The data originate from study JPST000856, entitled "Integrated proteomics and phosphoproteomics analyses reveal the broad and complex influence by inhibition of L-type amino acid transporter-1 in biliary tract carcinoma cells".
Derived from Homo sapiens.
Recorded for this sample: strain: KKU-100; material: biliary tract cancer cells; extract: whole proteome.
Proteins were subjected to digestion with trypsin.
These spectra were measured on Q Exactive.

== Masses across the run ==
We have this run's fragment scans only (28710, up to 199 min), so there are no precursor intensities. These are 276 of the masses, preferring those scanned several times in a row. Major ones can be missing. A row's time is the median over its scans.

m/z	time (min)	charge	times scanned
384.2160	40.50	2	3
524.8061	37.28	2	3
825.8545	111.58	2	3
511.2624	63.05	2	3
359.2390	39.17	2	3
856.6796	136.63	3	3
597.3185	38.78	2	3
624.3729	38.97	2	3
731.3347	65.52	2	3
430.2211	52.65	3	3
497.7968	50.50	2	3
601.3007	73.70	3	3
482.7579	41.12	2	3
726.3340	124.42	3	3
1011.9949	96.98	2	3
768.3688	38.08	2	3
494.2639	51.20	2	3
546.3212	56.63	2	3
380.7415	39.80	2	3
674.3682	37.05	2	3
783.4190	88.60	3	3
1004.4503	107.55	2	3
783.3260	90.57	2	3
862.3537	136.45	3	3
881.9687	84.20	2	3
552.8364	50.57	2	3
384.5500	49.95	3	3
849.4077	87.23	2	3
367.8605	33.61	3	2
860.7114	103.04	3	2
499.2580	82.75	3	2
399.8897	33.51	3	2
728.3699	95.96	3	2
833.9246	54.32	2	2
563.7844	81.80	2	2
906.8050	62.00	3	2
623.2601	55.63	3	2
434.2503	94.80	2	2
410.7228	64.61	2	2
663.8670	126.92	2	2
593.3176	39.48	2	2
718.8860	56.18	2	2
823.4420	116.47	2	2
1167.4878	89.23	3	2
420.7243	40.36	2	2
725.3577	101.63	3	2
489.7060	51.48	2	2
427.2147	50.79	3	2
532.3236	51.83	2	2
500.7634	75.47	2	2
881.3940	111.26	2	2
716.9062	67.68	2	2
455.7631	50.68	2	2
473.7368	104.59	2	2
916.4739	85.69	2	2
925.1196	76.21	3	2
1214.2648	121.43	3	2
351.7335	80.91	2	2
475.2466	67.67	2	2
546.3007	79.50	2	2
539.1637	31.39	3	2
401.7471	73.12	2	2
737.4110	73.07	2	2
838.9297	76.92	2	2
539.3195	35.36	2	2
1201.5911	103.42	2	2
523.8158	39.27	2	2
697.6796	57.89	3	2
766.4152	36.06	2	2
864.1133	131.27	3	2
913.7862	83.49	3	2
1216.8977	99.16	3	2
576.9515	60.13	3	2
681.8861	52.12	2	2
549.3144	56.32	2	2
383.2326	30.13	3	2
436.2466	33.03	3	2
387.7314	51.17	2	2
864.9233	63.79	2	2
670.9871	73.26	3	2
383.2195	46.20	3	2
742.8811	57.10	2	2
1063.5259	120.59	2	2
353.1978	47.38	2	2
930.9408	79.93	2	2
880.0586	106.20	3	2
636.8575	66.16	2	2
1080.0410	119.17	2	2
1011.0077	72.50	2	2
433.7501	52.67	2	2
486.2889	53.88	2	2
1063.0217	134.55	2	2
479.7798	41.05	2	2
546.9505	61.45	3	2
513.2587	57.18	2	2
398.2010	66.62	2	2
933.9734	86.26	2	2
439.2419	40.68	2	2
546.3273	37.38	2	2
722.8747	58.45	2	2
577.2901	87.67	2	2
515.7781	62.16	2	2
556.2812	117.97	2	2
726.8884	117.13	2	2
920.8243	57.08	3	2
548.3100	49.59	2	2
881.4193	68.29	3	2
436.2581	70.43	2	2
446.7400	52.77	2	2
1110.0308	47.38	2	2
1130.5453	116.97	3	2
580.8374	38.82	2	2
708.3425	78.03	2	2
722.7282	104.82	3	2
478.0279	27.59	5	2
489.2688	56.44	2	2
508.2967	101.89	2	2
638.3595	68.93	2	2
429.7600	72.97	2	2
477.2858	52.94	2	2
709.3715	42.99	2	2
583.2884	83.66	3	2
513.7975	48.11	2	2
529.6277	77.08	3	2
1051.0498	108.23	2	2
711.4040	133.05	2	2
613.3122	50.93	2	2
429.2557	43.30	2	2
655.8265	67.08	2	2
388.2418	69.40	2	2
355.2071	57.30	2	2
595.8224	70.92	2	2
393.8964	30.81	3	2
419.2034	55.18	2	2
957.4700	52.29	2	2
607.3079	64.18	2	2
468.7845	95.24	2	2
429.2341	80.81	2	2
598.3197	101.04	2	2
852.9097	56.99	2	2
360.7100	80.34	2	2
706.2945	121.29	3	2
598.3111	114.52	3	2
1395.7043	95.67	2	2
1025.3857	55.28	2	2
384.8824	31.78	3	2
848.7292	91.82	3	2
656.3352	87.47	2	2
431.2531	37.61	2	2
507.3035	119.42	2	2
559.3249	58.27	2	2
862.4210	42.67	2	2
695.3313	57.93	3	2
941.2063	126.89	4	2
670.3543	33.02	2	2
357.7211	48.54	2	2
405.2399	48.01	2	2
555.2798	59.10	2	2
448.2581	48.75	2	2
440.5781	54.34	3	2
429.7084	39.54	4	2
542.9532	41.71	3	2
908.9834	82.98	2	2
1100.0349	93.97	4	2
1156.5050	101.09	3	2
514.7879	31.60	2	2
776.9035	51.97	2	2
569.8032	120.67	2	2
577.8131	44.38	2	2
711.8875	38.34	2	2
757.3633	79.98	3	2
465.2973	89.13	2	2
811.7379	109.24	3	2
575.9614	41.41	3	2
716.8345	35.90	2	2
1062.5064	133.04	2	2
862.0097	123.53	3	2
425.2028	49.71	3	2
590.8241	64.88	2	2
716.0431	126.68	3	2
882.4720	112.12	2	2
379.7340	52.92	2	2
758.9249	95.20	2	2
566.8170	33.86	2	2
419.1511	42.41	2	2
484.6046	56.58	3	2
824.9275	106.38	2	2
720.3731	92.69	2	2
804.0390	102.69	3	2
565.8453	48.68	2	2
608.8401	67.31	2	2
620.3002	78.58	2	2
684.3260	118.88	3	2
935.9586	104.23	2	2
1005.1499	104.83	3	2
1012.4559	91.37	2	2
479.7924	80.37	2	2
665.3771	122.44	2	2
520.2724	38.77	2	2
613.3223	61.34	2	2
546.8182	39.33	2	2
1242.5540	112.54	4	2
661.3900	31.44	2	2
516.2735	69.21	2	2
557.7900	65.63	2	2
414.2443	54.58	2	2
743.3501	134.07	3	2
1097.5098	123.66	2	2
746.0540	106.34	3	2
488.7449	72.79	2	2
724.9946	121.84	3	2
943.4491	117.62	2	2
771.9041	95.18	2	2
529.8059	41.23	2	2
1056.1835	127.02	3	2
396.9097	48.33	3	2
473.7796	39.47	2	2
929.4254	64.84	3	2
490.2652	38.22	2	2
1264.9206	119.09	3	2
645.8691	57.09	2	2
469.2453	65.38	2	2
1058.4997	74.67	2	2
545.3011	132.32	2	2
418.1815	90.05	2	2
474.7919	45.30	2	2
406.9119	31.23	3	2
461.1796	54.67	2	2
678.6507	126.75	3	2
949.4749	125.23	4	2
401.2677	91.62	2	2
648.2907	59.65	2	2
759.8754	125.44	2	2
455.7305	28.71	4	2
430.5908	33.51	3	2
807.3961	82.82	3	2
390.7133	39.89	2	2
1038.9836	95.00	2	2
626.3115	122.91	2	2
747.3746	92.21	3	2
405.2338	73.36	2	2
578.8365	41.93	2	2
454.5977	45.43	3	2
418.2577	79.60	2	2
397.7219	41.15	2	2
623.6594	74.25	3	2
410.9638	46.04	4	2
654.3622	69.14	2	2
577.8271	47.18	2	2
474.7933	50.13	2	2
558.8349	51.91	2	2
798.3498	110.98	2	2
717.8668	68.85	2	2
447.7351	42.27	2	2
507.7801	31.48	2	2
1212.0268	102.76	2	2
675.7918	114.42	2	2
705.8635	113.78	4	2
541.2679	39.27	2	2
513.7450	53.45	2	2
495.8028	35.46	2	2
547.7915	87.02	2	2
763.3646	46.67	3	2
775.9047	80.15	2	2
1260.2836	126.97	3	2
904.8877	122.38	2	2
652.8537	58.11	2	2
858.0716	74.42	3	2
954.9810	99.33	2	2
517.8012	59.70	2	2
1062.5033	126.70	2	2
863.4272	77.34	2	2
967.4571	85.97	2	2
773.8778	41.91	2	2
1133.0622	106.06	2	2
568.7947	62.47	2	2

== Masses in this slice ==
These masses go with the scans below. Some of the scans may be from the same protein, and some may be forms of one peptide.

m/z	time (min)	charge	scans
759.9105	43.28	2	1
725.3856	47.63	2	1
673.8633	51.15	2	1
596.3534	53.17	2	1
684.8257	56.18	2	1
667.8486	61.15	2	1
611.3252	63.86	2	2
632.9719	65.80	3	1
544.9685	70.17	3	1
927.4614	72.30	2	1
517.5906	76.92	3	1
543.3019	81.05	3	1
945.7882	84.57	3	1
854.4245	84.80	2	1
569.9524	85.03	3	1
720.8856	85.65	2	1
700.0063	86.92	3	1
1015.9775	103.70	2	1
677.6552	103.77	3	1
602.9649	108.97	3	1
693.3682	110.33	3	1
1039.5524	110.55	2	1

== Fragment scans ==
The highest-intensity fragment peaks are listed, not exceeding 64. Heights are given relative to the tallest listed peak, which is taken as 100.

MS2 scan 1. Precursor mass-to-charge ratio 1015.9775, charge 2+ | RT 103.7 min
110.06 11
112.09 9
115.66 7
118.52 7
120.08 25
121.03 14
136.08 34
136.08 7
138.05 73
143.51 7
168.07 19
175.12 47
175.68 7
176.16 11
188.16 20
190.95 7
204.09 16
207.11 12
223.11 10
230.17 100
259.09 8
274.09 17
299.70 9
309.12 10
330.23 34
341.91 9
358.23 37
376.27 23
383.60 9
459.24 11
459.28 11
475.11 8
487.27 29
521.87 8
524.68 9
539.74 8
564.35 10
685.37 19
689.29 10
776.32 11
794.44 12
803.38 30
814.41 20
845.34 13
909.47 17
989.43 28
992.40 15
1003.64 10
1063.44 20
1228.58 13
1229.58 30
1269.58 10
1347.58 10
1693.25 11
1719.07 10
Peak assignments: y1 +R at 175.12, y5 at 685.37, y6 +E at 814.41, y10 at 1228.58, b1 +(+229.16)-Q at 358.23, b2 +E at 487.27, b6 at 803.38, b8 +GE at 989.43, a1 at 330.23, a2 at 459.28, R-NH3 immonium at 112.09, F immonium at 120.08, Y immonium at 136.08, cleaved tag at 230.17
Candidates, best first:
* (+229.16)-QESGGDGEVEEYLSFR - high
Source protein: DNA excision repair protein ERCC-6 (ERCC6, Q03468)

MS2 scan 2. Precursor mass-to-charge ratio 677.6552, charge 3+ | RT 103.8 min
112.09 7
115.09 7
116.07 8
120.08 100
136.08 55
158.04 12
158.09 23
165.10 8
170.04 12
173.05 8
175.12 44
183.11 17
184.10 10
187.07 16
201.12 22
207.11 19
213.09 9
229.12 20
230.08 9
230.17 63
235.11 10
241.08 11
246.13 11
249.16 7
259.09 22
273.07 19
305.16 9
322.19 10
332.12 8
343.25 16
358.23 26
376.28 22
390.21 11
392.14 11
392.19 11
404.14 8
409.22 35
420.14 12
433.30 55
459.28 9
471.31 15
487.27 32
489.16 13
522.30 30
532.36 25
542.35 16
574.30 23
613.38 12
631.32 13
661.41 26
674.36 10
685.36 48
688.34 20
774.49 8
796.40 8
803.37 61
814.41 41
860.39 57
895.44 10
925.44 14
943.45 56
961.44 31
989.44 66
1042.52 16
Same neutral mass as scan 1, at another charge and at about the same time. Shared peaks include that scan's b1, b2, b6, b8, y1, y5 and y6.
Peak assignments: y1 +R at 175.12, y2 +F at 322.19, y3 +S at 409.22, y4 +L at 522.30, y5 +Y at 685.36, y6 +E at 814.41, y7 +E at 943.45, y8 +V at 1042.52, b1 +(+229.16)-Q at 358.23, b2 +E at 487.27, b3 +S at 574.30, b4 +G at 631.32, b5 +G at 688.34, b6 +D at 803.37, b7 +G at 860.39, b8 +E at 989.44, y1-NH3 at 158.09, y2-NH3 at 305.16, y3-NH3 at 392.19, y6-H2O at 796.40, y7-H2O at 925.44, a2 at 459.28, a8 at 961.44, int(GD) at 173.05, int(LS-H2O) at 183.11, int(GE) at 187.07, int(LS) at 201.12, int(SF-CO) at 207.11, int(EV) at 229.12, int(GGD) at 230.08, int(SF) at 235.11, int(EE-H2O) at 241.08, int(EE) at 259.09, R-NH3 immonium at 112.09, F immonium at 120.08, Y immonium at 136.08, cleaved tag at 230.17
Candidates, best first:
* (+229.16)-QESGGDGEVEEYLSFR - very high
Source protein: DNA excision repair protein ERCC-6 (ERCC6, Q03468)

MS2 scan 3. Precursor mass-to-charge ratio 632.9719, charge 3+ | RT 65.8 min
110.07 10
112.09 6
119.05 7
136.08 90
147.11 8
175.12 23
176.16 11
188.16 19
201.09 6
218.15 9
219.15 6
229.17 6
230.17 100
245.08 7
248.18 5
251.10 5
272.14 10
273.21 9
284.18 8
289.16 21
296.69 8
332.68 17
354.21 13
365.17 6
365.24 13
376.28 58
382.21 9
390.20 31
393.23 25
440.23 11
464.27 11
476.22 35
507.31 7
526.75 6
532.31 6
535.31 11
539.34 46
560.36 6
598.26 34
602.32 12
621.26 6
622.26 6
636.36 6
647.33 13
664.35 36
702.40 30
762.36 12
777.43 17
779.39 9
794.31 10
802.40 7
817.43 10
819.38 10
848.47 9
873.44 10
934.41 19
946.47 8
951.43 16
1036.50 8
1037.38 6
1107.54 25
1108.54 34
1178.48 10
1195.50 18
Peak assignments: y1 +K(+229.16) at 376.28, y2 +Y at 539.34, y3 +Y at 702.40, y4 +D at 817.43, y5 +E at 946.47, b1 +(+229.16)-Y at 393.23, b3++ +RD at 332.68, b4 +D at 779.39, b4++ at 390.20, b6 +GD at 951.43, b6++ at 476.22, b8 +ED at 1195.50, b8++ at 598.26, b2-NH3 at 532.31, b3-NH3 at 647.33, b4-NH3 at 762.36, b5-NH3 at 819.38, b6-NH3 at 934.41, b8-NH3 at 1178.48, a1 at 365.24, int(DE) at 245.08, int(RD) at 272.14, R-NH3 immonium at 112.09, Y immonium at 136.08, cleaved tag at 230.17
Candidates, best first:
* (+229.16)-YRDDGDEDYYK(+229.16) - very high
Source protein: DNA excision repair protein ERCC-6 (ERCC6, Q03468)

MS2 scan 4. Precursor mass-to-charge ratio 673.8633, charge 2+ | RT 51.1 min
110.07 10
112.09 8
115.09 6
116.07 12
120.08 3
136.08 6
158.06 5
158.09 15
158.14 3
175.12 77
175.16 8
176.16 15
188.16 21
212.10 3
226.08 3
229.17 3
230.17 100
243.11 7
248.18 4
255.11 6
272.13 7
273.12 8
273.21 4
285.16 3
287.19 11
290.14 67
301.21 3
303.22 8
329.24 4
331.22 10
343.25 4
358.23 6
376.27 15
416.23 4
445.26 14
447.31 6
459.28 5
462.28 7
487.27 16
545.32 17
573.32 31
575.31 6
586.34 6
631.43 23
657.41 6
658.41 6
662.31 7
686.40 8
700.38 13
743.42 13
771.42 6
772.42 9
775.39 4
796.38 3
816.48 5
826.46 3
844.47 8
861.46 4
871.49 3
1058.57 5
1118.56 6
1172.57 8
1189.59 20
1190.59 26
Peak assignments: y1 +R at 175.12, b1 +(+229.16)-G at 287.19, b2 +A at 358.23, b3 +E at 487.27, b4 +V at 586.34, b5 +N at 700.38, b6 +A at 771.42, b9 +VTS at 1058.57, y1-NH3 at 158.09, y2-NH3 at 272.13, a3 at 459.28, int(VNA) at 285.16, R-NH3 immonium at 112.09, cleaved tag at 230.17
Candidates, best first:
* (+229.16)-GAEVNAVTSNR - high
Source protein: DNA excision repair protein ERCC-6 (ERCC6, Q03468)
Further peaks fit a co-eluting peptide: (+229.16)-TNQIGTVNDR (2+, m/z 673.86): y2 at 290.14, b2 at 445.26, b3 at 573.32, b4 at 686.40, b5 at 743.42, b6 at 844.47

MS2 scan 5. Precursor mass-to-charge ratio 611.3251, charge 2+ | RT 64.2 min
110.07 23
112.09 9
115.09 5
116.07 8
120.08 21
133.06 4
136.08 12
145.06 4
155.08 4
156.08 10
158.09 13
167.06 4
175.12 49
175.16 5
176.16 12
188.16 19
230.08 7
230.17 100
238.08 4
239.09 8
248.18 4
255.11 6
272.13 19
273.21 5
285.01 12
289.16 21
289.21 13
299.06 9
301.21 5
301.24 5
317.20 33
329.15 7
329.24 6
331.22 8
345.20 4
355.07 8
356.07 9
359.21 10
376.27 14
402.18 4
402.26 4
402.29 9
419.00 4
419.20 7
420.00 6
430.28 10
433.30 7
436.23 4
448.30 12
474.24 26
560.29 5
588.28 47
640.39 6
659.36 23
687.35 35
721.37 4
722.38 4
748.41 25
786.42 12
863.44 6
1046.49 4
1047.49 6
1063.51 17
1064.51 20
Peak assignments: y1 +R at 175.12, y2 +N at 289.16, y3 +F at 436.23, y6 +NVV at 748.41, y7 +N(+0.98) at 863.44, b1 +(+229.16)-E at 359.21, b2 +N(+0.98) at 474.24, b3 +N at 588.28, b4 +V at 687.35, b5 +V at 786.42, y1-NH3 at 158.09, y2-NH3 at 272.13, y3-NH3 at 419.20, a1 at 331.22, a3 at 560.29, a4 at 659.36, int(N(+0.98)NV) at 329.15, R-NH3 immonium at 112.09, F immonium at 120.08, cleaved tag at 230.17
Candidates, best first:
* (+229.16)-EN(+0.98)NVVFNR - very high
Source protein: Mitochondrial import inner membrane translocase subunit TIM44 (TIMM44, O43615)

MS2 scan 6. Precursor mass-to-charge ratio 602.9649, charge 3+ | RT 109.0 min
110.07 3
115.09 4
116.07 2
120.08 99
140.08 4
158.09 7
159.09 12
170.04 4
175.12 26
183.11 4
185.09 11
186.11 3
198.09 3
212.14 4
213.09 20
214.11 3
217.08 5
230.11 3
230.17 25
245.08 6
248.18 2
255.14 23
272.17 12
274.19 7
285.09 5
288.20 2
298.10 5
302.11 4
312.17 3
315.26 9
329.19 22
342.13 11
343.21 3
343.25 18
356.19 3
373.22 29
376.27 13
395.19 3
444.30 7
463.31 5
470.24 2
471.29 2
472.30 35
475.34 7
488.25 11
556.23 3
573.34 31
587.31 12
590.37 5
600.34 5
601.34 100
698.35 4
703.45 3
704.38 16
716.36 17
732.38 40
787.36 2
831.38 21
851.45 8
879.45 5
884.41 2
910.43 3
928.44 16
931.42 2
Peak assignments: y1 +R at 175.12, y2 +P at 272.17, y3 +T at 373.22, y4 +D at 488.25, y5 +V at 587.31, y6 +E at 716.36, y7 +D at 831.38, y8 +P at 928.44, b1 +(+229.16)-L at 343.25, b2 +E at 472.30, b3 +E at 601.34, b4 +M at 732.38, b5 +F at 879.45, y1-NH3 at 158.09, y2-NH3 at 255.14, y3-NH3 at 356.19, y4-H2O at 470.24, y6-H2O at 698.35, y8-H2O at 910.43, a1 at 315.26, a2 at 444.30, a3 at 573.34, a4 at 704.38, a5 at 851.45, int(PD-CO) at 185.09, int(PD) at 213.09, int(DT) at 217.08, int(DE) at 245.08, int(PDE) at 342.13, int(PDEVD) at 556.23, F immonium at 120.08, cleaved tag at 230.17
Candidates, best first:
* (+229.16)-LEEMFPDEVDTPR - very high
Source protein: Pre-rRNA-processing protein TSR1 homolog (TSR1, Q2NL82)

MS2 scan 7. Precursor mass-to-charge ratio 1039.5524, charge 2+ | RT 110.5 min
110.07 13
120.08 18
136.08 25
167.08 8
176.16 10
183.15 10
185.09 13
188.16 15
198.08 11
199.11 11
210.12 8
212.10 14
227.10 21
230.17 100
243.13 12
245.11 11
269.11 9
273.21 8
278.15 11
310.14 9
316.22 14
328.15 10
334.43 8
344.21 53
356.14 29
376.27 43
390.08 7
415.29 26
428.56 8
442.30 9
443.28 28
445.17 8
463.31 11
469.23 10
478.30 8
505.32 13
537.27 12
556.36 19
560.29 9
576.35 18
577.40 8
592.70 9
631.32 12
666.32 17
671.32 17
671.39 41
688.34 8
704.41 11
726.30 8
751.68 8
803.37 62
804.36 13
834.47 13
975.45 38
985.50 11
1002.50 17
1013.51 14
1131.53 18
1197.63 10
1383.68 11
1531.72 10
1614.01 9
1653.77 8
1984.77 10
Peak assignments: y1 +K(+229.16) at 376.27, y2 +S at 463.31, y5 +EEL at 834.47, b1 +(+229.16)-N at 344.21, b2 +V at 443.28, b3 +L at 556.36, b4 +D at 671.39, b7 +SED at 1002.50, b8 +E at 1131.53, a1 at 316.22, a2 at 415.29, cleaved tag at 230.17
Candidates, best first:
* (+229.16)-NVLDSEDEIEELSK(+229.16) - very high
Source protein: Chitinase domain-containing protein 1 (CHID1, Q9BWS9)

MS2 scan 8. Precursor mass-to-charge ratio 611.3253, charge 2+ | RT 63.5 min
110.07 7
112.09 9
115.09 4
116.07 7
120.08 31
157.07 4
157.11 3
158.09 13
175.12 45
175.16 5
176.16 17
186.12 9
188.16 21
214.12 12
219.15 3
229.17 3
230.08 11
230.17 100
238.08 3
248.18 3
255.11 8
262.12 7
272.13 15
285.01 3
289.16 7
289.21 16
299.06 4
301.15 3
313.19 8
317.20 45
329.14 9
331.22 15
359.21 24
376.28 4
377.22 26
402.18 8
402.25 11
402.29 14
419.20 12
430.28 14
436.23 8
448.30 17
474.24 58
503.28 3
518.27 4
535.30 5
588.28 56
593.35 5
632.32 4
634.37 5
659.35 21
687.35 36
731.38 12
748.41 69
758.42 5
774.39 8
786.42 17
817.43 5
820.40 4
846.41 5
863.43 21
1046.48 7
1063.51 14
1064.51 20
Same precursor as scan 5. Shared peaks include scan 5's b3, b4, b5, y1, y2, y3, y6 and y7.
Peak assignments: y1 +R at 175.12, y2 +N at 289.16, y3 +F at 436.23, y4 +V at 535.30, y5 +V at 634.37, y6 +N at 748.41, y7 +N(+0.98) at 863.43, b1 +(+229.16)-E at 359.21, b2 +N(+0.98) at 474.24, b3 +N at 588.28, b4 +V at 687.35, b5 +V at 786.42, y1-H2O at 157.11, y1-NH3 at 158.09, y2-NH3 at 272.13, y3-NH3 at 419.20, y4-NH3 at 518.27, y6-NH3 at 731.38, y7-NH3 at 846.41, a1 at 331.22, a4 at 659.35, a5 at 758.42, int(NV-CO) at 186.12, int(NV) at 214.12, int(N(+0.98)N) at 230.08, int(FN) at 262.12, int(NVV) at 313.19, int(N(+0.98)NV) at 329.14, R-NH3 immonium at 112.09, F immonium at 120.08, cleaved tag at 230.17
Candidates, best first:
* (+229.16)-EN(+0.98)NVVFNR - very high
Source protein: Mitochondrial import inner membrane translocase subunit TIM44 (TIMM44, O43615)

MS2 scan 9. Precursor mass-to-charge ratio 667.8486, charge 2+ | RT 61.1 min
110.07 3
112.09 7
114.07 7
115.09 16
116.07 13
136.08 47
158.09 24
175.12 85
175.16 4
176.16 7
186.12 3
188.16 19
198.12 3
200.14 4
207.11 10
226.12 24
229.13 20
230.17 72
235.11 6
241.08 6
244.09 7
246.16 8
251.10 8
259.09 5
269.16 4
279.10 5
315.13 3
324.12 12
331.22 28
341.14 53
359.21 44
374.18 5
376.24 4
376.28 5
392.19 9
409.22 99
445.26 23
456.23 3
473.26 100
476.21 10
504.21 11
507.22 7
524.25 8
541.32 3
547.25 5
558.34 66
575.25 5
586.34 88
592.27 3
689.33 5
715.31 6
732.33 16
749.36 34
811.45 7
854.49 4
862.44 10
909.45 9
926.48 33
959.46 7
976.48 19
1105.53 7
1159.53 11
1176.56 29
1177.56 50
Peak assignments: y1 +R at 175.12, y2 +A at 246.16, y3 +Y at 409.22, y4 +D at 524.25, y6 +PQ at 749.36, y7 +L at 862.44, y8 +N at 976.48, b1 +(+229.16)-E at 359.21, b2 +N at 473.26, b3 +L at 586.34, b5 +PQ at 811.45, b6 +D at 926.48, y1-NH3 at 158.09, y2-NH3 at 229.13, y3-NH3 at 392.19, y4-NH3 at 507.22, y6-NH3 at 732.33, y8-NH3 at 959.46, b2-NH3 at 456.23, b6-NH3 at 909.45, a1 at 331.22, a2 at 445.26, a3 at 558.34, int(PQ-CO) at 198.12, int(YA-CO) at 207.11, int(PQ) at 226.12, int(YA) at 235.11, int(QD) at 244.09, int(DY-CO) at 251.10, int(DY) at 279.10, int(PQD) at 341.14, int(PQDY) at 504.21, int(PQDYA) at 575.25, R-NH3 immonium at 112.09, Y immonium at 136.08, cleaved tag at 230.17
Candidates, best first:
* (+229.16)-ENLPQDYAR - very high
Source protein: Pre-rRNA-processing protein TSR1 homolog (TSR1, Q2NL82)

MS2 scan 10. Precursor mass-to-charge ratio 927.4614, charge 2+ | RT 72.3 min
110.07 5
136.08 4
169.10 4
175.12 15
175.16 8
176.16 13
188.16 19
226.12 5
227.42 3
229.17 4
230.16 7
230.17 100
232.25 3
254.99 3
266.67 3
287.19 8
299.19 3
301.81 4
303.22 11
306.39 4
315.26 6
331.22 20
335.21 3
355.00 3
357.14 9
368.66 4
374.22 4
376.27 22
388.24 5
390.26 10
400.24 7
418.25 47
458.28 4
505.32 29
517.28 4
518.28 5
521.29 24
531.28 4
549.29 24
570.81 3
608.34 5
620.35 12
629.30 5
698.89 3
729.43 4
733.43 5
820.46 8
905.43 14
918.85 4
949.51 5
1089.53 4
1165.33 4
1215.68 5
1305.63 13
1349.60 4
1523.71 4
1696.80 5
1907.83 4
Peak assignments: y1 +K(+229.16) at 376.27, y2 +E at 505.32, y3 +D at 620.35, y4 +I at 733.43, y5 +S at 820.46, y6 +E at 949.51, y10 at 1305.63, y12 +SM at 1523.71, b1 +(+229.16)-T at 331.22, b2 +S at 418.25, b3 +M at 549.29, b7 at 905.43, b11 at 1349.60, b2-H2O at 400.24, b3-H2O at 531.28, a1 at 303.22, a2 at 390.26, a3 at 521.29, int(PSGD) at 357.14, cleaved tag at 230.17
Candidates, best first:
* (+229.16)-TSMPSGDESIDEK(+229.16) - very high
Source protein: DNA excision repair protein ERCC-6 (ERCC6, Q03468)

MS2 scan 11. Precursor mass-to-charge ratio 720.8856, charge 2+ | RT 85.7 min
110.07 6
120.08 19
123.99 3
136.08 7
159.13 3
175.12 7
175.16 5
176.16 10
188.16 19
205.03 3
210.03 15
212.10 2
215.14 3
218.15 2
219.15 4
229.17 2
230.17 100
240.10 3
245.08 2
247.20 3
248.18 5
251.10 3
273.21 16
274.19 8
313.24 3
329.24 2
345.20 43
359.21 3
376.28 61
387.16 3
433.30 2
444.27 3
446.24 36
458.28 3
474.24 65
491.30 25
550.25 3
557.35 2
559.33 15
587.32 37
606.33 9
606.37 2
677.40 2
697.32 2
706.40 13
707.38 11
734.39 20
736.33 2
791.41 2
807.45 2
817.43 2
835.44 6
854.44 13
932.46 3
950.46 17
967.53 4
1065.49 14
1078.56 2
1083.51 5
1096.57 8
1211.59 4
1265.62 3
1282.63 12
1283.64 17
Peak assignments: y1 +K(+229.16) at 376.28, y2 +D at 491.30, y3 +D at 606.33, y4 +T at 707.38, y5 +F at 854.44, y6 +L at 967.53, y7 +E at 1096.57, b1 +(+229.16)-D at 345.20, b2 +E at 474.24, b3 +L at 587.32, b4 +F at 734.39, b5 +T at 835.44, b6 +D at 950.46, b7 +D at 1065.49, y7-H2O at 1078.56, b5-H2O at 817.43, b6-H2O at 932.46, a2 at 446.24, a3 at 559.33, a4 at 706.40, a5 at 807.45, F immonium at 120.08, cleaved tag at 230.17
Candidates, best first:
* (+229.16)-DELFTDDK(+229.16) - very high
Source protein: Carnitine O-palmitoyltransferase 2, mitochondrial (CPT2, P23786)

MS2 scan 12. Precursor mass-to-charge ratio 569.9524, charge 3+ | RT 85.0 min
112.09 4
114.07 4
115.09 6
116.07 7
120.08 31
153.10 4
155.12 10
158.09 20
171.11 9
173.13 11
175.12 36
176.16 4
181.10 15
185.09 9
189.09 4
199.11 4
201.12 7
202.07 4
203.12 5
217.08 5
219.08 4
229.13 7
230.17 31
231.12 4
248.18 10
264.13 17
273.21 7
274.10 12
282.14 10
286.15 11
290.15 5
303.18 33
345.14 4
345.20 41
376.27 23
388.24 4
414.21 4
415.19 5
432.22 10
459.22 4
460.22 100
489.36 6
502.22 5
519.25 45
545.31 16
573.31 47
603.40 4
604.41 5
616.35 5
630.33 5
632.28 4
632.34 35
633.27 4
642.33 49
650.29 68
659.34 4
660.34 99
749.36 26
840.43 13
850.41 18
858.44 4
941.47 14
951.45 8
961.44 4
Peak assignments: y1 +R at 175.12, y3 +GA at 303.18, y4 +E at 432.22, y5 +S at 519.25, y6 +M at 650.29, y7 +V at 749.36, y8 +T at 850.41, y9 +T at 951.45, b1 +(+229.16)-N(+0.98) at 345.20, b2 +D at 460.22, b3 +L at 573.31, b4 +S at 660.34, b6 +PT at 858.44, y1-NH3 at 158.09, y2-NH3 at 229.13, y3-NH3 at 286.15, y4-H2O at 414.21, y4-NH3 at 415.19, y5-NH3 at 502.22, y6-H2O at 632.28, y6-NH3 at 633.27, b4-H2O at 642.33, b6-H2O at 840.43, b7-H2O at 941.47, a3 at 545.31, a4 at 632.34, int(PT-CO) at 171.11, int(LS-CO) at 173.13, int(PT-H2O) at 181.10, int(SP) at 185.09, int(SE-CO) at 189.09, int(PT) at 199.11, int(LS) at 201.12, int(VM-CO) at 203.12, int(SE) at 217.08, int(MS) at 219.08, int(VM) at 231.12, int(SEG) at 274.10, int(SEGA) at 345.14, R-NH3 immonium at 112.09, cleaved tag at 230.17
Candidates, best first:
* (+229.16)-N(+0.98)DLSPTTVMSEGAR - very high
Source protein: Flavin reductase (NADPH) (BLVRB, P30043)

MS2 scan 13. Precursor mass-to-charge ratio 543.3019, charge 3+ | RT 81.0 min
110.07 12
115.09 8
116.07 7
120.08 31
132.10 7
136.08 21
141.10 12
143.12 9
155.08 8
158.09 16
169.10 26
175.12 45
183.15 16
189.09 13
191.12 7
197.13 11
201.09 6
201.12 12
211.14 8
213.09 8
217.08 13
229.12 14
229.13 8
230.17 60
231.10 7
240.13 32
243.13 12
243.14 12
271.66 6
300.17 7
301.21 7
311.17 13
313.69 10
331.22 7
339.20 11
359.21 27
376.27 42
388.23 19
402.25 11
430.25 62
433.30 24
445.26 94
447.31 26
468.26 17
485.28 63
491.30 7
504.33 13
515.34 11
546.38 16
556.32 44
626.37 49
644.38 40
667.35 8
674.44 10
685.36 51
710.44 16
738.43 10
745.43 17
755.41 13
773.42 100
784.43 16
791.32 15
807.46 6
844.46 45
Peak assignments: y1 +R at 175.12, y4 +AAA at 388.23, y5 +P at 485.28, y5++ at 243.14, y6 +A at 556.32, y7 +E at 685.36, y8 +V at 784.43, b1 +(+229.16)-E at 359.21, b2 +A at 430.25, b4 +IT at 644.38, b5 +E at 773.42, b6 +A at 844.46, y1-NH3 at 158.09, y2-NH3 at 229.13, y3-NH3 at 300.17, y5-NH3 at 468.26, y7-H2O at 667.35, b4-H2O at 626.37, b5-H2O at 755.41, a1 at 331.22, a2 at 402.25, a3 at 515.34, a5 at 745.43, int(AP-CO) at 141.10, int(AP) at 169.10, int(EA) at 201.09, int(VE-CO) at 201.12, int(TE-H2O) at 213.09, int(VE) at 229.12, int(TE) at 231.10, int(APA) at 240.13, int(APAA) at 311.17, cleaved tag at 230.17
Candidates, best first:
* (+229.16)-EAITEAVEAPAAAR - very high
Source protein: Zinc finger CCCH-type with G patch domain-containing protein (ZGPAT, Q8N5A5)

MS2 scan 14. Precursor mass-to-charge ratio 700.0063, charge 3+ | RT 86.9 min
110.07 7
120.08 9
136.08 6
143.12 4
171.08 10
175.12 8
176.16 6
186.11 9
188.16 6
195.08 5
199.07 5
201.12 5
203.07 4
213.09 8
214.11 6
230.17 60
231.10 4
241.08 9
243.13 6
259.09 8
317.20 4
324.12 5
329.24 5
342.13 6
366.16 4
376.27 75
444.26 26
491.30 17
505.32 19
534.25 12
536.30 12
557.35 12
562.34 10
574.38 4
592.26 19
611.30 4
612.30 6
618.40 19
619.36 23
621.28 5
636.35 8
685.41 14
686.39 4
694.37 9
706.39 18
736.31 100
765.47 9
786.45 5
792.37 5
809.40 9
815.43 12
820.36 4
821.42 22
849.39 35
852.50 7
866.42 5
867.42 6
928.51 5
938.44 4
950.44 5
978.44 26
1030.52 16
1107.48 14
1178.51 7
Peak assignments: y1 +K(+229.16) at 376.27, y2 +D at 491.30, y3 +A at 562.34, y4 +G at 619.36, y5 +S at 706.39, y6 +D at 821.42, b1 +(+229.16)-S at 317.20, b3 +GC(+57.02) at 534.25, b4 +S at 621.28, b5 +D at 736.31, b6 +L at 849.39, b7 +E at 978.44, b8 +E at 1107.48, b9 +A at 1178.51, a7 at 950.44, int(SD) at 203.07, int(EE-CO) at 231.10, int(EE-H2O) at 241.08, int(LE) at 243.13, int(EE) at 259.09, cleaved tag at 230.17
Candidates, best first:
* (+229.16)-SGC(+57.02)SDLEEAVDSGADK(+229.16) - very high
Source protein: Golgi-specific brefeldin A-resistance guanine nucleotide exchange factor 1 (GBF1, Q92538)

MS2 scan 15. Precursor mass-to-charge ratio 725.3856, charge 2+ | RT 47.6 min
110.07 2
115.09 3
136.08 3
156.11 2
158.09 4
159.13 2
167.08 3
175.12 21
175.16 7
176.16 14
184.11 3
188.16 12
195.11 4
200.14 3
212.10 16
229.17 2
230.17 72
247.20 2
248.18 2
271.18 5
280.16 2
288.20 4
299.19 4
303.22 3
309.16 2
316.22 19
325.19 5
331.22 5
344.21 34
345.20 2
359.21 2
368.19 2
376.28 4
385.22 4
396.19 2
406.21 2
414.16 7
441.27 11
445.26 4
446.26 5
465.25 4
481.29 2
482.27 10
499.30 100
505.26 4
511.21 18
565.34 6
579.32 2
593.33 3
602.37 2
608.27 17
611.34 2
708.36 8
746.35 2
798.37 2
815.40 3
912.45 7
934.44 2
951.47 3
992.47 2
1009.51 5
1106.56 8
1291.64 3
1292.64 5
Peak assignments: y1 +R at 175.12, y2 +L at 288.20, y4 +PN at 499.30, y7 +NSD at 815.40, y8 +P at 912.45, y9 +P at 1009.51, y9++ at 505.26, y10 +P at 1106.56, b1 +(+229.16)-N at 344.21, b2 +P at 441.27, b7 at 951.47, y1-NH3 at 158.09, y2-NH3 at 271.18, y3-NH3 at 385.22, y4-H2O at 481.29, y4-NH3 at 482.27, y7-NH3 at 798.37, y9-NH3 at 992.47, b7-NH3 at 934.44, a1 at 316.22, int(PN-CO) at 184.11, int(PP) at 195.11, int(PN) at 212.10, int(PPN) at 309.16, int(PNL) at 325.19, int(PPNS) at 396.19, int(PPPN) at 406.21, int(PNSD) at 414.16, int(PPNSD) at 511.21, int(PPPNSD) at 608.27, cleaved tag at 230.17
Candidates, best first:
* (+229.16)-NPPPNSDPNLR - very high
Source protein: Far upstream element-binding protein 3 (FUBP3, Q96I24)

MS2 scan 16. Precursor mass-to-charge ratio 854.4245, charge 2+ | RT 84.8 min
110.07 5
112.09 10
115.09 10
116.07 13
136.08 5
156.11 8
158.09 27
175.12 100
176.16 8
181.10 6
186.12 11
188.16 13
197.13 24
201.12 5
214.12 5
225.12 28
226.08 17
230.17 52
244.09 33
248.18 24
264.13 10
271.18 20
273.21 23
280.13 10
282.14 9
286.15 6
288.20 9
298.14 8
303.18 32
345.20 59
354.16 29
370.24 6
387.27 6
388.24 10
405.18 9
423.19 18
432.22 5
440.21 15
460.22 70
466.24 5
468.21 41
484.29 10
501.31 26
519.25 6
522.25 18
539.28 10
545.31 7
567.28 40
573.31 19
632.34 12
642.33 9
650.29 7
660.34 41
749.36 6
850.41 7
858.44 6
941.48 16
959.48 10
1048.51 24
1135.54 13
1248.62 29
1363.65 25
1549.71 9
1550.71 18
The same neutral mass as scan 12, at another charge and at about the same time. Shared peaks include scan 12's b6, y1, y3, y4, y5, y6, y7 and y8.
Peak assignments: y1 +R at 175.12, y3 +GA at 303.18, y4 +E at 432.22, y5 +S at 519.25, y6 +M at 650.29, y7 +V at 749.36, y8 +T at 850.41, y10 +PT at 1048.51, y11 +S at 1135.54, y12 +L at 1248.62, y13 +D at 1363.65, b1 +(+229.16)-N(+0.98) at 345.20, b2 +D at 460.22, b3 +L at 573.31, b4 +S at 660.34, b6 +PT at 858.44, b7 +T at 959.48, y1-NH3 at 158.09, y3-NH3 at 286.15, b4-H2O at 642.33, b7-H2O at 941.48, a3 at 545.31, a4 at 632.34, int(LS) at 201.12, R-NH3 immonium at 112.09, cleaved tag at 230.17
Candidates, best first:
* (+229.16)-N(+0.98)DLSPTTVMSEGAR - very high
Source protein: Flavin reductase (NADPH) (BLVRB, P30043)

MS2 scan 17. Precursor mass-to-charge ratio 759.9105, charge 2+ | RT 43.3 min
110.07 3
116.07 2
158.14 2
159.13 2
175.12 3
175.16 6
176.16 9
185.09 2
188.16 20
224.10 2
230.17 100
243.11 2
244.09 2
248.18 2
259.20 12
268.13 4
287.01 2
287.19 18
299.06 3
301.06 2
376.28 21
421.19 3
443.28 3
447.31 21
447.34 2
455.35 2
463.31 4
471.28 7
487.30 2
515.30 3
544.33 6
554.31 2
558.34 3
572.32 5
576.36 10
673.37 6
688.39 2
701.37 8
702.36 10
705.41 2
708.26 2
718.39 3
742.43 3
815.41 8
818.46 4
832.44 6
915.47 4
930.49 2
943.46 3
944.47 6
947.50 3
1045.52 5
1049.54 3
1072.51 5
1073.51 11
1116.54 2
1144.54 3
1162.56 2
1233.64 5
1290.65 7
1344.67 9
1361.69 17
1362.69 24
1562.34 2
Peak assignments: y1 +K(+229.16) at 376.28, y2 +A at 447.31, y3 +E at 576.36, y5 +NQ at 818.46, y6 +E at 947.50, b1 +(+229.16)-G at 287.19, b3 +PS at 471.28, b4 +T at 572.32, b5 +E at 701.37, b6 +N at 815.41, b7 +Q at 943.46, b8 +E at 1072.51, y3-H2O at 558.34, b4-H2O at 554.31, a1 at 259.20, a3 at 443.28, a4 at 544.33, a5 at 673.37, a7 at 915.47, cleaved tag at 230.17
Candidates, best first:
* (+229.16)-GPSTENQEAK(+229.16) - very high
Source protein: Golgi-specific brefeldin A-resistance guanine nucleotide exchange factor 1 (GBF1, Q92538)

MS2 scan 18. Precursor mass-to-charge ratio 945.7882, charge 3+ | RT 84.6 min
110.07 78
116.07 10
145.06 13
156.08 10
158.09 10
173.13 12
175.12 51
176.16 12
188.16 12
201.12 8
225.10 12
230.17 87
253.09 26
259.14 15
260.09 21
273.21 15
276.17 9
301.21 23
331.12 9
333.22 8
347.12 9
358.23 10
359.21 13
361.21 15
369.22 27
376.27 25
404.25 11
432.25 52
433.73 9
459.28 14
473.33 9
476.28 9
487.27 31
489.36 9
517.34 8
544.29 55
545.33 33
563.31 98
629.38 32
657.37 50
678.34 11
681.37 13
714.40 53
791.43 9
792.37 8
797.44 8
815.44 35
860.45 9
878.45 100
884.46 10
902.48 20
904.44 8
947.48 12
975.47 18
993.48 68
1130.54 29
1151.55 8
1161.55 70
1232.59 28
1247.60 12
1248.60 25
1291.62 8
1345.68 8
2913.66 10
Peak assignments: y1 +R at 175.12, y2 +T at 276.17, y4 +SL at 476.28, y5 +S at 563.31, y6 +D at 678.34, y7 +L at 791.43, y8 +S at 878.45, y9 +N(+0.98) at 993.48, y10 +H at 1130.54, b1 +(+229.16)-A at 301.21, b2 +G at 358.23, b3 +E at 487.27, b4 +G at 544.29, b5 +L at 657.37, b6 +G at 714.40, b7 +T at 815.44, b8 +S at 902.48, b11 +SGD at 1161.55, b12 +A at 1232.59, b13 +I at 1345.68, y1-NH3 at 158.09, y2-NH3 at 259.14, y8-H2O at 860.45, y9-H2O at 975.47, b7-H2O at 797.44, b8-H2O at 884.46, a1 at 273.21, a3 at 459.28, a5 at 629.38, int(SG) at 145.06, int(IS-CO) at 173.13, int(IS) at 201.12, int(DH-CO) at 225.10, int(DH) at 253.09, int(SGD) at 260.09, int(SGDA) at 331.12, int(SSGD) at 347.12, H immonium at 110.07, cleaved tag at 230.17
Candidates, best first:
* (+229.16)-AGEGLGTSSGDAISGTDHN(+0.98)SLDSSLTR - very high
Source protein: Proline-rich protein 12 (PRR12, Q9ULL5)

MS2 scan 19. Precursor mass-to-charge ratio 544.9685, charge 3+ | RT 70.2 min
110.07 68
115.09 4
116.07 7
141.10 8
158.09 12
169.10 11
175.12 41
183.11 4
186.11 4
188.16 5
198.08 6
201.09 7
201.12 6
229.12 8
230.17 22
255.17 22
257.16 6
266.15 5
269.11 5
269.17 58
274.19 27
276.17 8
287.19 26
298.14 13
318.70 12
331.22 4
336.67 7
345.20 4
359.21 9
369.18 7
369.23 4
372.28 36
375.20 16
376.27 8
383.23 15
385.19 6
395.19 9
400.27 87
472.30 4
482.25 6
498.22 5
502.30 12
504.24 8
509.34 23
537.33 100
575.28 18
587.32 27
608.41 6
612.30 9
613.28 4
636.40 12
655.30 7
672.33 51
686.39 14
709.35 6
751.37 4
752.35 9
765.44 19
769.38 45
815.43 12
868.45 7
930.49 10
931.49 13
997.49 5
Peak assignments: y1 +R at 175.12, y3 +AE at 375.20, y4 +E at 504.24, y5 +A at 575.28, y6 +P at 672.33, y6++ at 336.67, y7 +P at 769.38, y7++ at 385.19, y8 +V at 868.45, y9 +E at 997.49, b1 +(+229.16)-G at 287.19, b2 +I at 400.27, b3 +H at 537.33, b3++ at 269.17, b4 +V at 636.40, b4++ at 318.70, b5 +E at 765.44, b5++ at 383.23, y1-NH3 at 158.09, y6-NH3 at 655.30, y7-H2O at 751.37, y7-NH3 at 752.35, a2 at 372.28, a3 at 509.34, a4 at 608.41, int(PA-CO) at 141.10, int(PA) at 169.10, int(AE) at 201.09, int(VE-CO) at 201.12, int(VE) at 229.12, int(PPA) at 266.15, int(PAE) at 298.14, int(PAEA) at 369.18, int(PPAE) at 395.19, int(PAEAE) at 498.22, H immonium at 110.07, cleaved tag at 230.17
Candidates, best first:
* (+229.16)-GIHVEVPPAEAER - very high
Source protein: Electron transfer flavoprotein subunit beta (ETFB, P38117)
Further peaks fit a co-eluting peptide: (+229.16)-EIDVEVR (2+, m/z 544.81): y2 at 274.19, b2 at 472.30, y4 at 502.30, b3 at 587.32, b4 at 686.39, b5 at 815.43

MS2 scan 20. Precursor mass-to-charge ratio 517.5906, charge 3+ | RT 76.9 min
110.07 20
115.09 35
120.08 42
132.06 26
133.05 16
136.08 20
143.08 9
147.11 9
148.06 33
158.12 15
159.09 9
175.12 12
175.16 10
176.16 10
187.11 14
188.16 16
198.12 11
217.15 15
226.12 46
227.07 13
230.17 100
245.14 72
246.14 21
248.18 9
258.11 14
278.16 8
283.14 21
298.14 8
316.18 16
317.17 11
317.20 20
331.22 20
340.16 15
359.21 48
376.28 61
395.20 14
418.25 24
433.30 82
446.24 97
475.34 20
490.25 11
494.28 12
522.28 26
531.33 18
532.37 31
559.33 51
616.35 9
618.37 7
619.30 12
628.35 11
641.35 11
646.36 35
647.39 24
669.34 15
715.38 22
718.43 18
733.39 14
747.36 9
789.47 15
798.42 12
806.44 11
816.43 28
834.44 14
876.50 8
Peak assignments: y1 +E at 148.06, b1 +(+229.16)-S at 317.20, b2 +E at 446.24, b3 +I at 559.33, b4 +S at 646.36, b5 +S at 733.39, b6 +T at 834.44, b4-H2O at 628.35, b5-H2O at 715.38, b6-H2O at 816.43, a2 at 418.25, a3 at 531.33, a4 at 618.37, a6 at 806.44, int(PQG) at 283.14, int(PQGG) at 340.16, cleaved tag at 230.17
Candidates, best first:
* (+229.16)-SEISSTVPQGGME - very high
Source protein: Pre-rRNA-processing protein TSR1 homolog (TSR1, Q2NL82)

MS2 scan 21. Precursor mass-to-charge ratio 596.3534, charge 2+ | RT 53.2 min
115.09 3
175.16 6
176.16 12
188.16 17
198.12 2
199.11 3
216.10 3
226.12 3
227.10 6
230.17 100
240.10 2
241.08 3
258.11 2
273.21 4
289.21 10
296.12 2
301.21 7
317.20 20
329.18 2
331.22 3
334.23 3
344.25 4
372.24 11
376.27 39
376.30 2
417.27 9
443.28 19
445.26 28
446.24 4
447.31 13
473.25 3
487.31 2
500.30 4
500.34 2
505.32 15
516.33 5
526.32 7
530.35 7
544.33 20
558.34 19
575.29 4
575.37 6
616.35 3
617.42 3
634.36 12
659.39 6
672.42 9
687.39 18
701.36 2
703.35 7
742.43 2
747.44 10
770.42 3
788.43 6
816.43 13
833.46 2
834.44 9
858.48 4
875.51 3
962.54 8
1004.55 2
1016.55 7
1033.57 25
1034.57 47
Peak assignments: y1 +K(+229.16) at 376.27, y2 +E at 505.32, y3 +E at 634.36, y4 +L at 747.44, b3 +(+229.16)-GSA at 445.26, b4 +L at 558.34, b5 +E at 687.39, b6 +E at 816.43, y2-H2O at 487.31, y3-H2O at 616.35, a3 at 417.27, a4 at 530.35, a5 at 659.39, a6 at 788.43, cleaved tag at 230.17
Candidates, best first:
* (+229.16)-GSALEEK(+229.16) - very low
Source protein: Tumor necrosis factor ligand superfamily member 13B (TNFSF13B, Q9Y275), if the peptide is right
Further peaks fit a co-eluting peptide: (+229.16)-AAATPESQEPQAK(+229.16) (3+, m/z 596.00): b2 at 372.24, b3 at 443.28, y2 at 447.31, b4 at 544.33, y3 at 575.37, y4 at 672.42, b6 at 770.42

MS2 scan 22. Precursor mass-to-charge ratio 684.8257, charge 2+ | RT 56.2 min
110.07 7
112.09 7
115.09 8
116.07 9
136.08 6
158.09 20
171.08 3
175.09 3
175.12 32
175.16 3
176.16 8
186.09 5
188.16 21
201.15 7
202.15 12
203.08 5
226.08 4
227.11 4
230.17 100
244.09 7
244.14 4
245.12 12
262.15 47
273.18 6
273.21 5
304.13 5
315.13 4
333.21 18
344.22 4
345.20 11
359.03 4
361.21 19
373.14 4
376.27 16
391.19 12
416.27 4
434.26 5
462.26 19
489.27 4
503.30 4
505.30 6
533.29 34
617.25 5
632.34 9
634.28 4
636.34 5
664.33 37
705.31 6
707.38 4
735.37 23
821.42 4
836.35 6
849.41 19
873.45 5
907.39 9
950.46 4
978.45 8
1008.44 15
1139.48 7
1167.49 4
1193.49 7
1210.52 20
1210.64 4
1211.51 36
Peak assignments: y1 +R at 175.12, y2 +S at 262.15, y3 +E at 391.19, y5 +NE at 634.28, y6 +A at 705.31, y7 +M at 836.35, y8 +A at 907.39, y9 +T at 1008.44, b1 +(+229.16)-M at 361.21, b2 +T at 462.26, b3 +A at 533.29, b4 +M at 664.33, b5 +A at 735.37, b6 +N at 849.41, b7 +E at 978.45, y1-NH3 at 158.09, y2-H2O at 244.14, y2-NH3 at 245.12, y5-NH3 at 617.25, a1 at 333.21, a2 at 434.26, a3 at 505.30, a4 at 636.34, a5 at 707.38, a6 at 821.42, a7 at 950.46, int(AM-CO) at 175.09, int(AN) at 186.09, int(AM) at 203.08, int(NE-H2O) at 226.08, int(NE) at 244.09, int(TAM) at 304.13, int(ANE) at 315.13, int(NEE) at 373.14, R-NH3 immonium at 112.09, cleaved tag at 230.17
Candidates, best first:
* (+229.16)-MTAMANEESR - very high
Source protein: Coiled-coil domain-containing protein 93 (CCDC93, Q567U6)

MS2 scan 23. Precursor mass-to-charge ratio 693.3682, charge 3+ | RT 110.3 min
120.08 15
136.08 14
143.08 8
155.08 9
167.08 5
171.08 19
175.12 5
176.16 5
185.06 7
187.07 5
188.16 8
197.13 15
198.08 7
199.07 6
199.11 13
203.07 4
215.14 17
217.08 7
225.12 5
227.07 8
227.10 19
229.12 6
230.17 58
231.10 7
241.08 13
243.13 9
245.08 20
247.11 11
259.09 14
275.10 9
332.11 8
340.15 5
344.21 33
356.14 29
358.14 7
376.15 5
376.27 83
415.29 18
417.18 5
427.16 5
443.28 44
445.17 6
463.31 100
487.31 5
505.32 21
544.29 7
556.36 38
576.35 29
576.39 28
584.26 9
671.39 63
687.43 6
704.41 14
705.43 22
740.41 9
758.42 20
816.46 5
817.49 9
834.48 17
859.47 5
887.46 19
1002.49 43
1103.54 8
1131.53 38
Same neutral mass as scan 7, at another charge and at about the same time. Recurring here: that scan's b2, b3, b4, b7, b8, y1, y2 and y5.
Peak assignments: y1 +K(+229.16) at 376.27, y2 +S at 463.31, y3 +L at 576.39, y4 +E at 705.43, y5 +E at 834.48, b1 +(+229.16)-N at 344.21, b2 +V at 443.28, b3 +L at 556.36, b4 +D at 671.39, b5 +S at 758.42, b6 +E at 887.46, b7 +D at 1002.49, b8 +E at 1131.53, y4-H2O at 687.43, y5-H2O at 816.46, b5-H2O at 740.41, a2 at 415.29, a6 at 859.47, a8 at 1103.54, int(DS-H2O) at 185.06, int(SE-H2O) at 199.07, int(DS) at 203.07, int(EI-CO) at 215.14, int(SE) at 217.08, int(EI-H2O) at 225.12, int(ED-H2O) at 227.07, int(LD) at 229.12, int(EE-CO) at 231.10, int(EE-H2O) at 241.08, int(EI) at 243.13, int(ED) at 245.08, int(EE) at 259.09, int(DSE) at 332.11, cleaved tag at 230.17
Candidates, best first:
* (+229.16)-NVLDSEDEIEELSK(+229.16) - very high
Source protein: Chitinase domain-containing protein 1 (CHID1, Q9BWS9)

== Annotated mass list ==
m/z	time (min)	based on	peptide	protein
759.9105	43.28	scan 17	(+229.16)-GPSTENQEAK(+229.16)	GBF1
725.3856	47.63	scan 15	(+229.16)-NPPPNSDPNLR	FUBP3
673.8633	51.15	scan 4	(+229.16)-GAEVNAVTSNR	ERCC6
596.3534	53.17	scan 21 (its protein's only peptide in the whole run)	(+229.16)-GSALEEK(+229.16) (only a guess)	TNFSF13B, if the peptide is right (rests on one peptide)
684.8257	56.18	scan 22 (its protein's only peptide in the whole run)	(+229.16)-MTAMANEESR	CCDC93 (rests on one peptide)
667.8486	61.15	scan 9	(+229.16)-ENLPQDYAR	TSR1
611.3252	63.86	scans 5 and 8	(+229.16)-EN(+0.98)NVVFNR	TIMM44
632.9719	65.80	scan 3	(+229.16)-YRDDGDEDYYK(+229.16)	ERCC6
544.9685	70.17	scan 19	(+229.16)-GIHVEVPPAEAER	ETFB
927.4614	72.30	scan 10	(+229.16)-TSMPSGDESIDEK(+229.16)	ERCC6
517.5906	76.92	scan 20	(+229.16)-SEISSTVPQGGME	TSR1
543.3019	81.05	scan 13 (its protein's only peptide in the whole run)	(+229.16)-EAITEAVEAPAAAR	ZGPAT (rests on one peptide)
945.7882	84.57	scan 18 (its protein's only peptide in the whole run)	(+229.16)-AGEGLGTSSGDAISGTDHN(+0.98)SLDSSLTR	PRR12 (rests on one peptide)
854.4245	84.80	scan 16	(+229.16)-N(+0.98)DLSPTTVMSEGAR	BLVRB
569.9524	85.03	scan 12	(+229.16)-N(+0.98)DLSPTTVMSEGAR	BLVRB
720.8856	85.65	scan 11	(+229.16)-DELFTDDK(+229.16)	CPT2
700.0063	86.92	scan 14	(+229.16)-SGC(+57.02)SDLEEAVDSGADK(+229.16)	GBF1
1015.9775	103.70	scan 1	(+229.16)-QESGGDGEVEEYLSFR	ERCC6
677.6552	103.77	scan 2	(+229.16)-QESGGDGEVEEYLSFR	ERCC6
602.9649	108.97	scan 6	(+229.16)-LEEMFPDEVDTPR	TSR1
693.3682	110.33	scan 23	(+229.16)-NVLDSEDEIEELSK(+229.16)	CHID1
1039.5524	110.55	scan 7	(+229.16)-NVLDSEDEIEELSK(+229.16)	CHID1

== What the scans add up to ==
- Scans 1, 2, 3, 4 and 10: 4 peptides of DNA excision repair protein ERCC-6 (ERCC6, Q03468). These scans cover residues 33-48, 452-462, 1077-1087 and 1138-1150 of its 1493 residues.
- Scans 6, 9 and 20: 3 peptides of Pre-rRNA-processing protein TSR1 homolog (TSR1, Q2NL82). These scans cover residues 480-492, 518-526 and 792-804 of its 804 residues.
- Scans 14 and 17: 2 peptides of Golgi-specific brefeldin A-resistance guanine nucleotide exchange factor 1 (GBF1, Q92538). These scans cover residues 660-675 and 1096-1105 of its 1860 residues.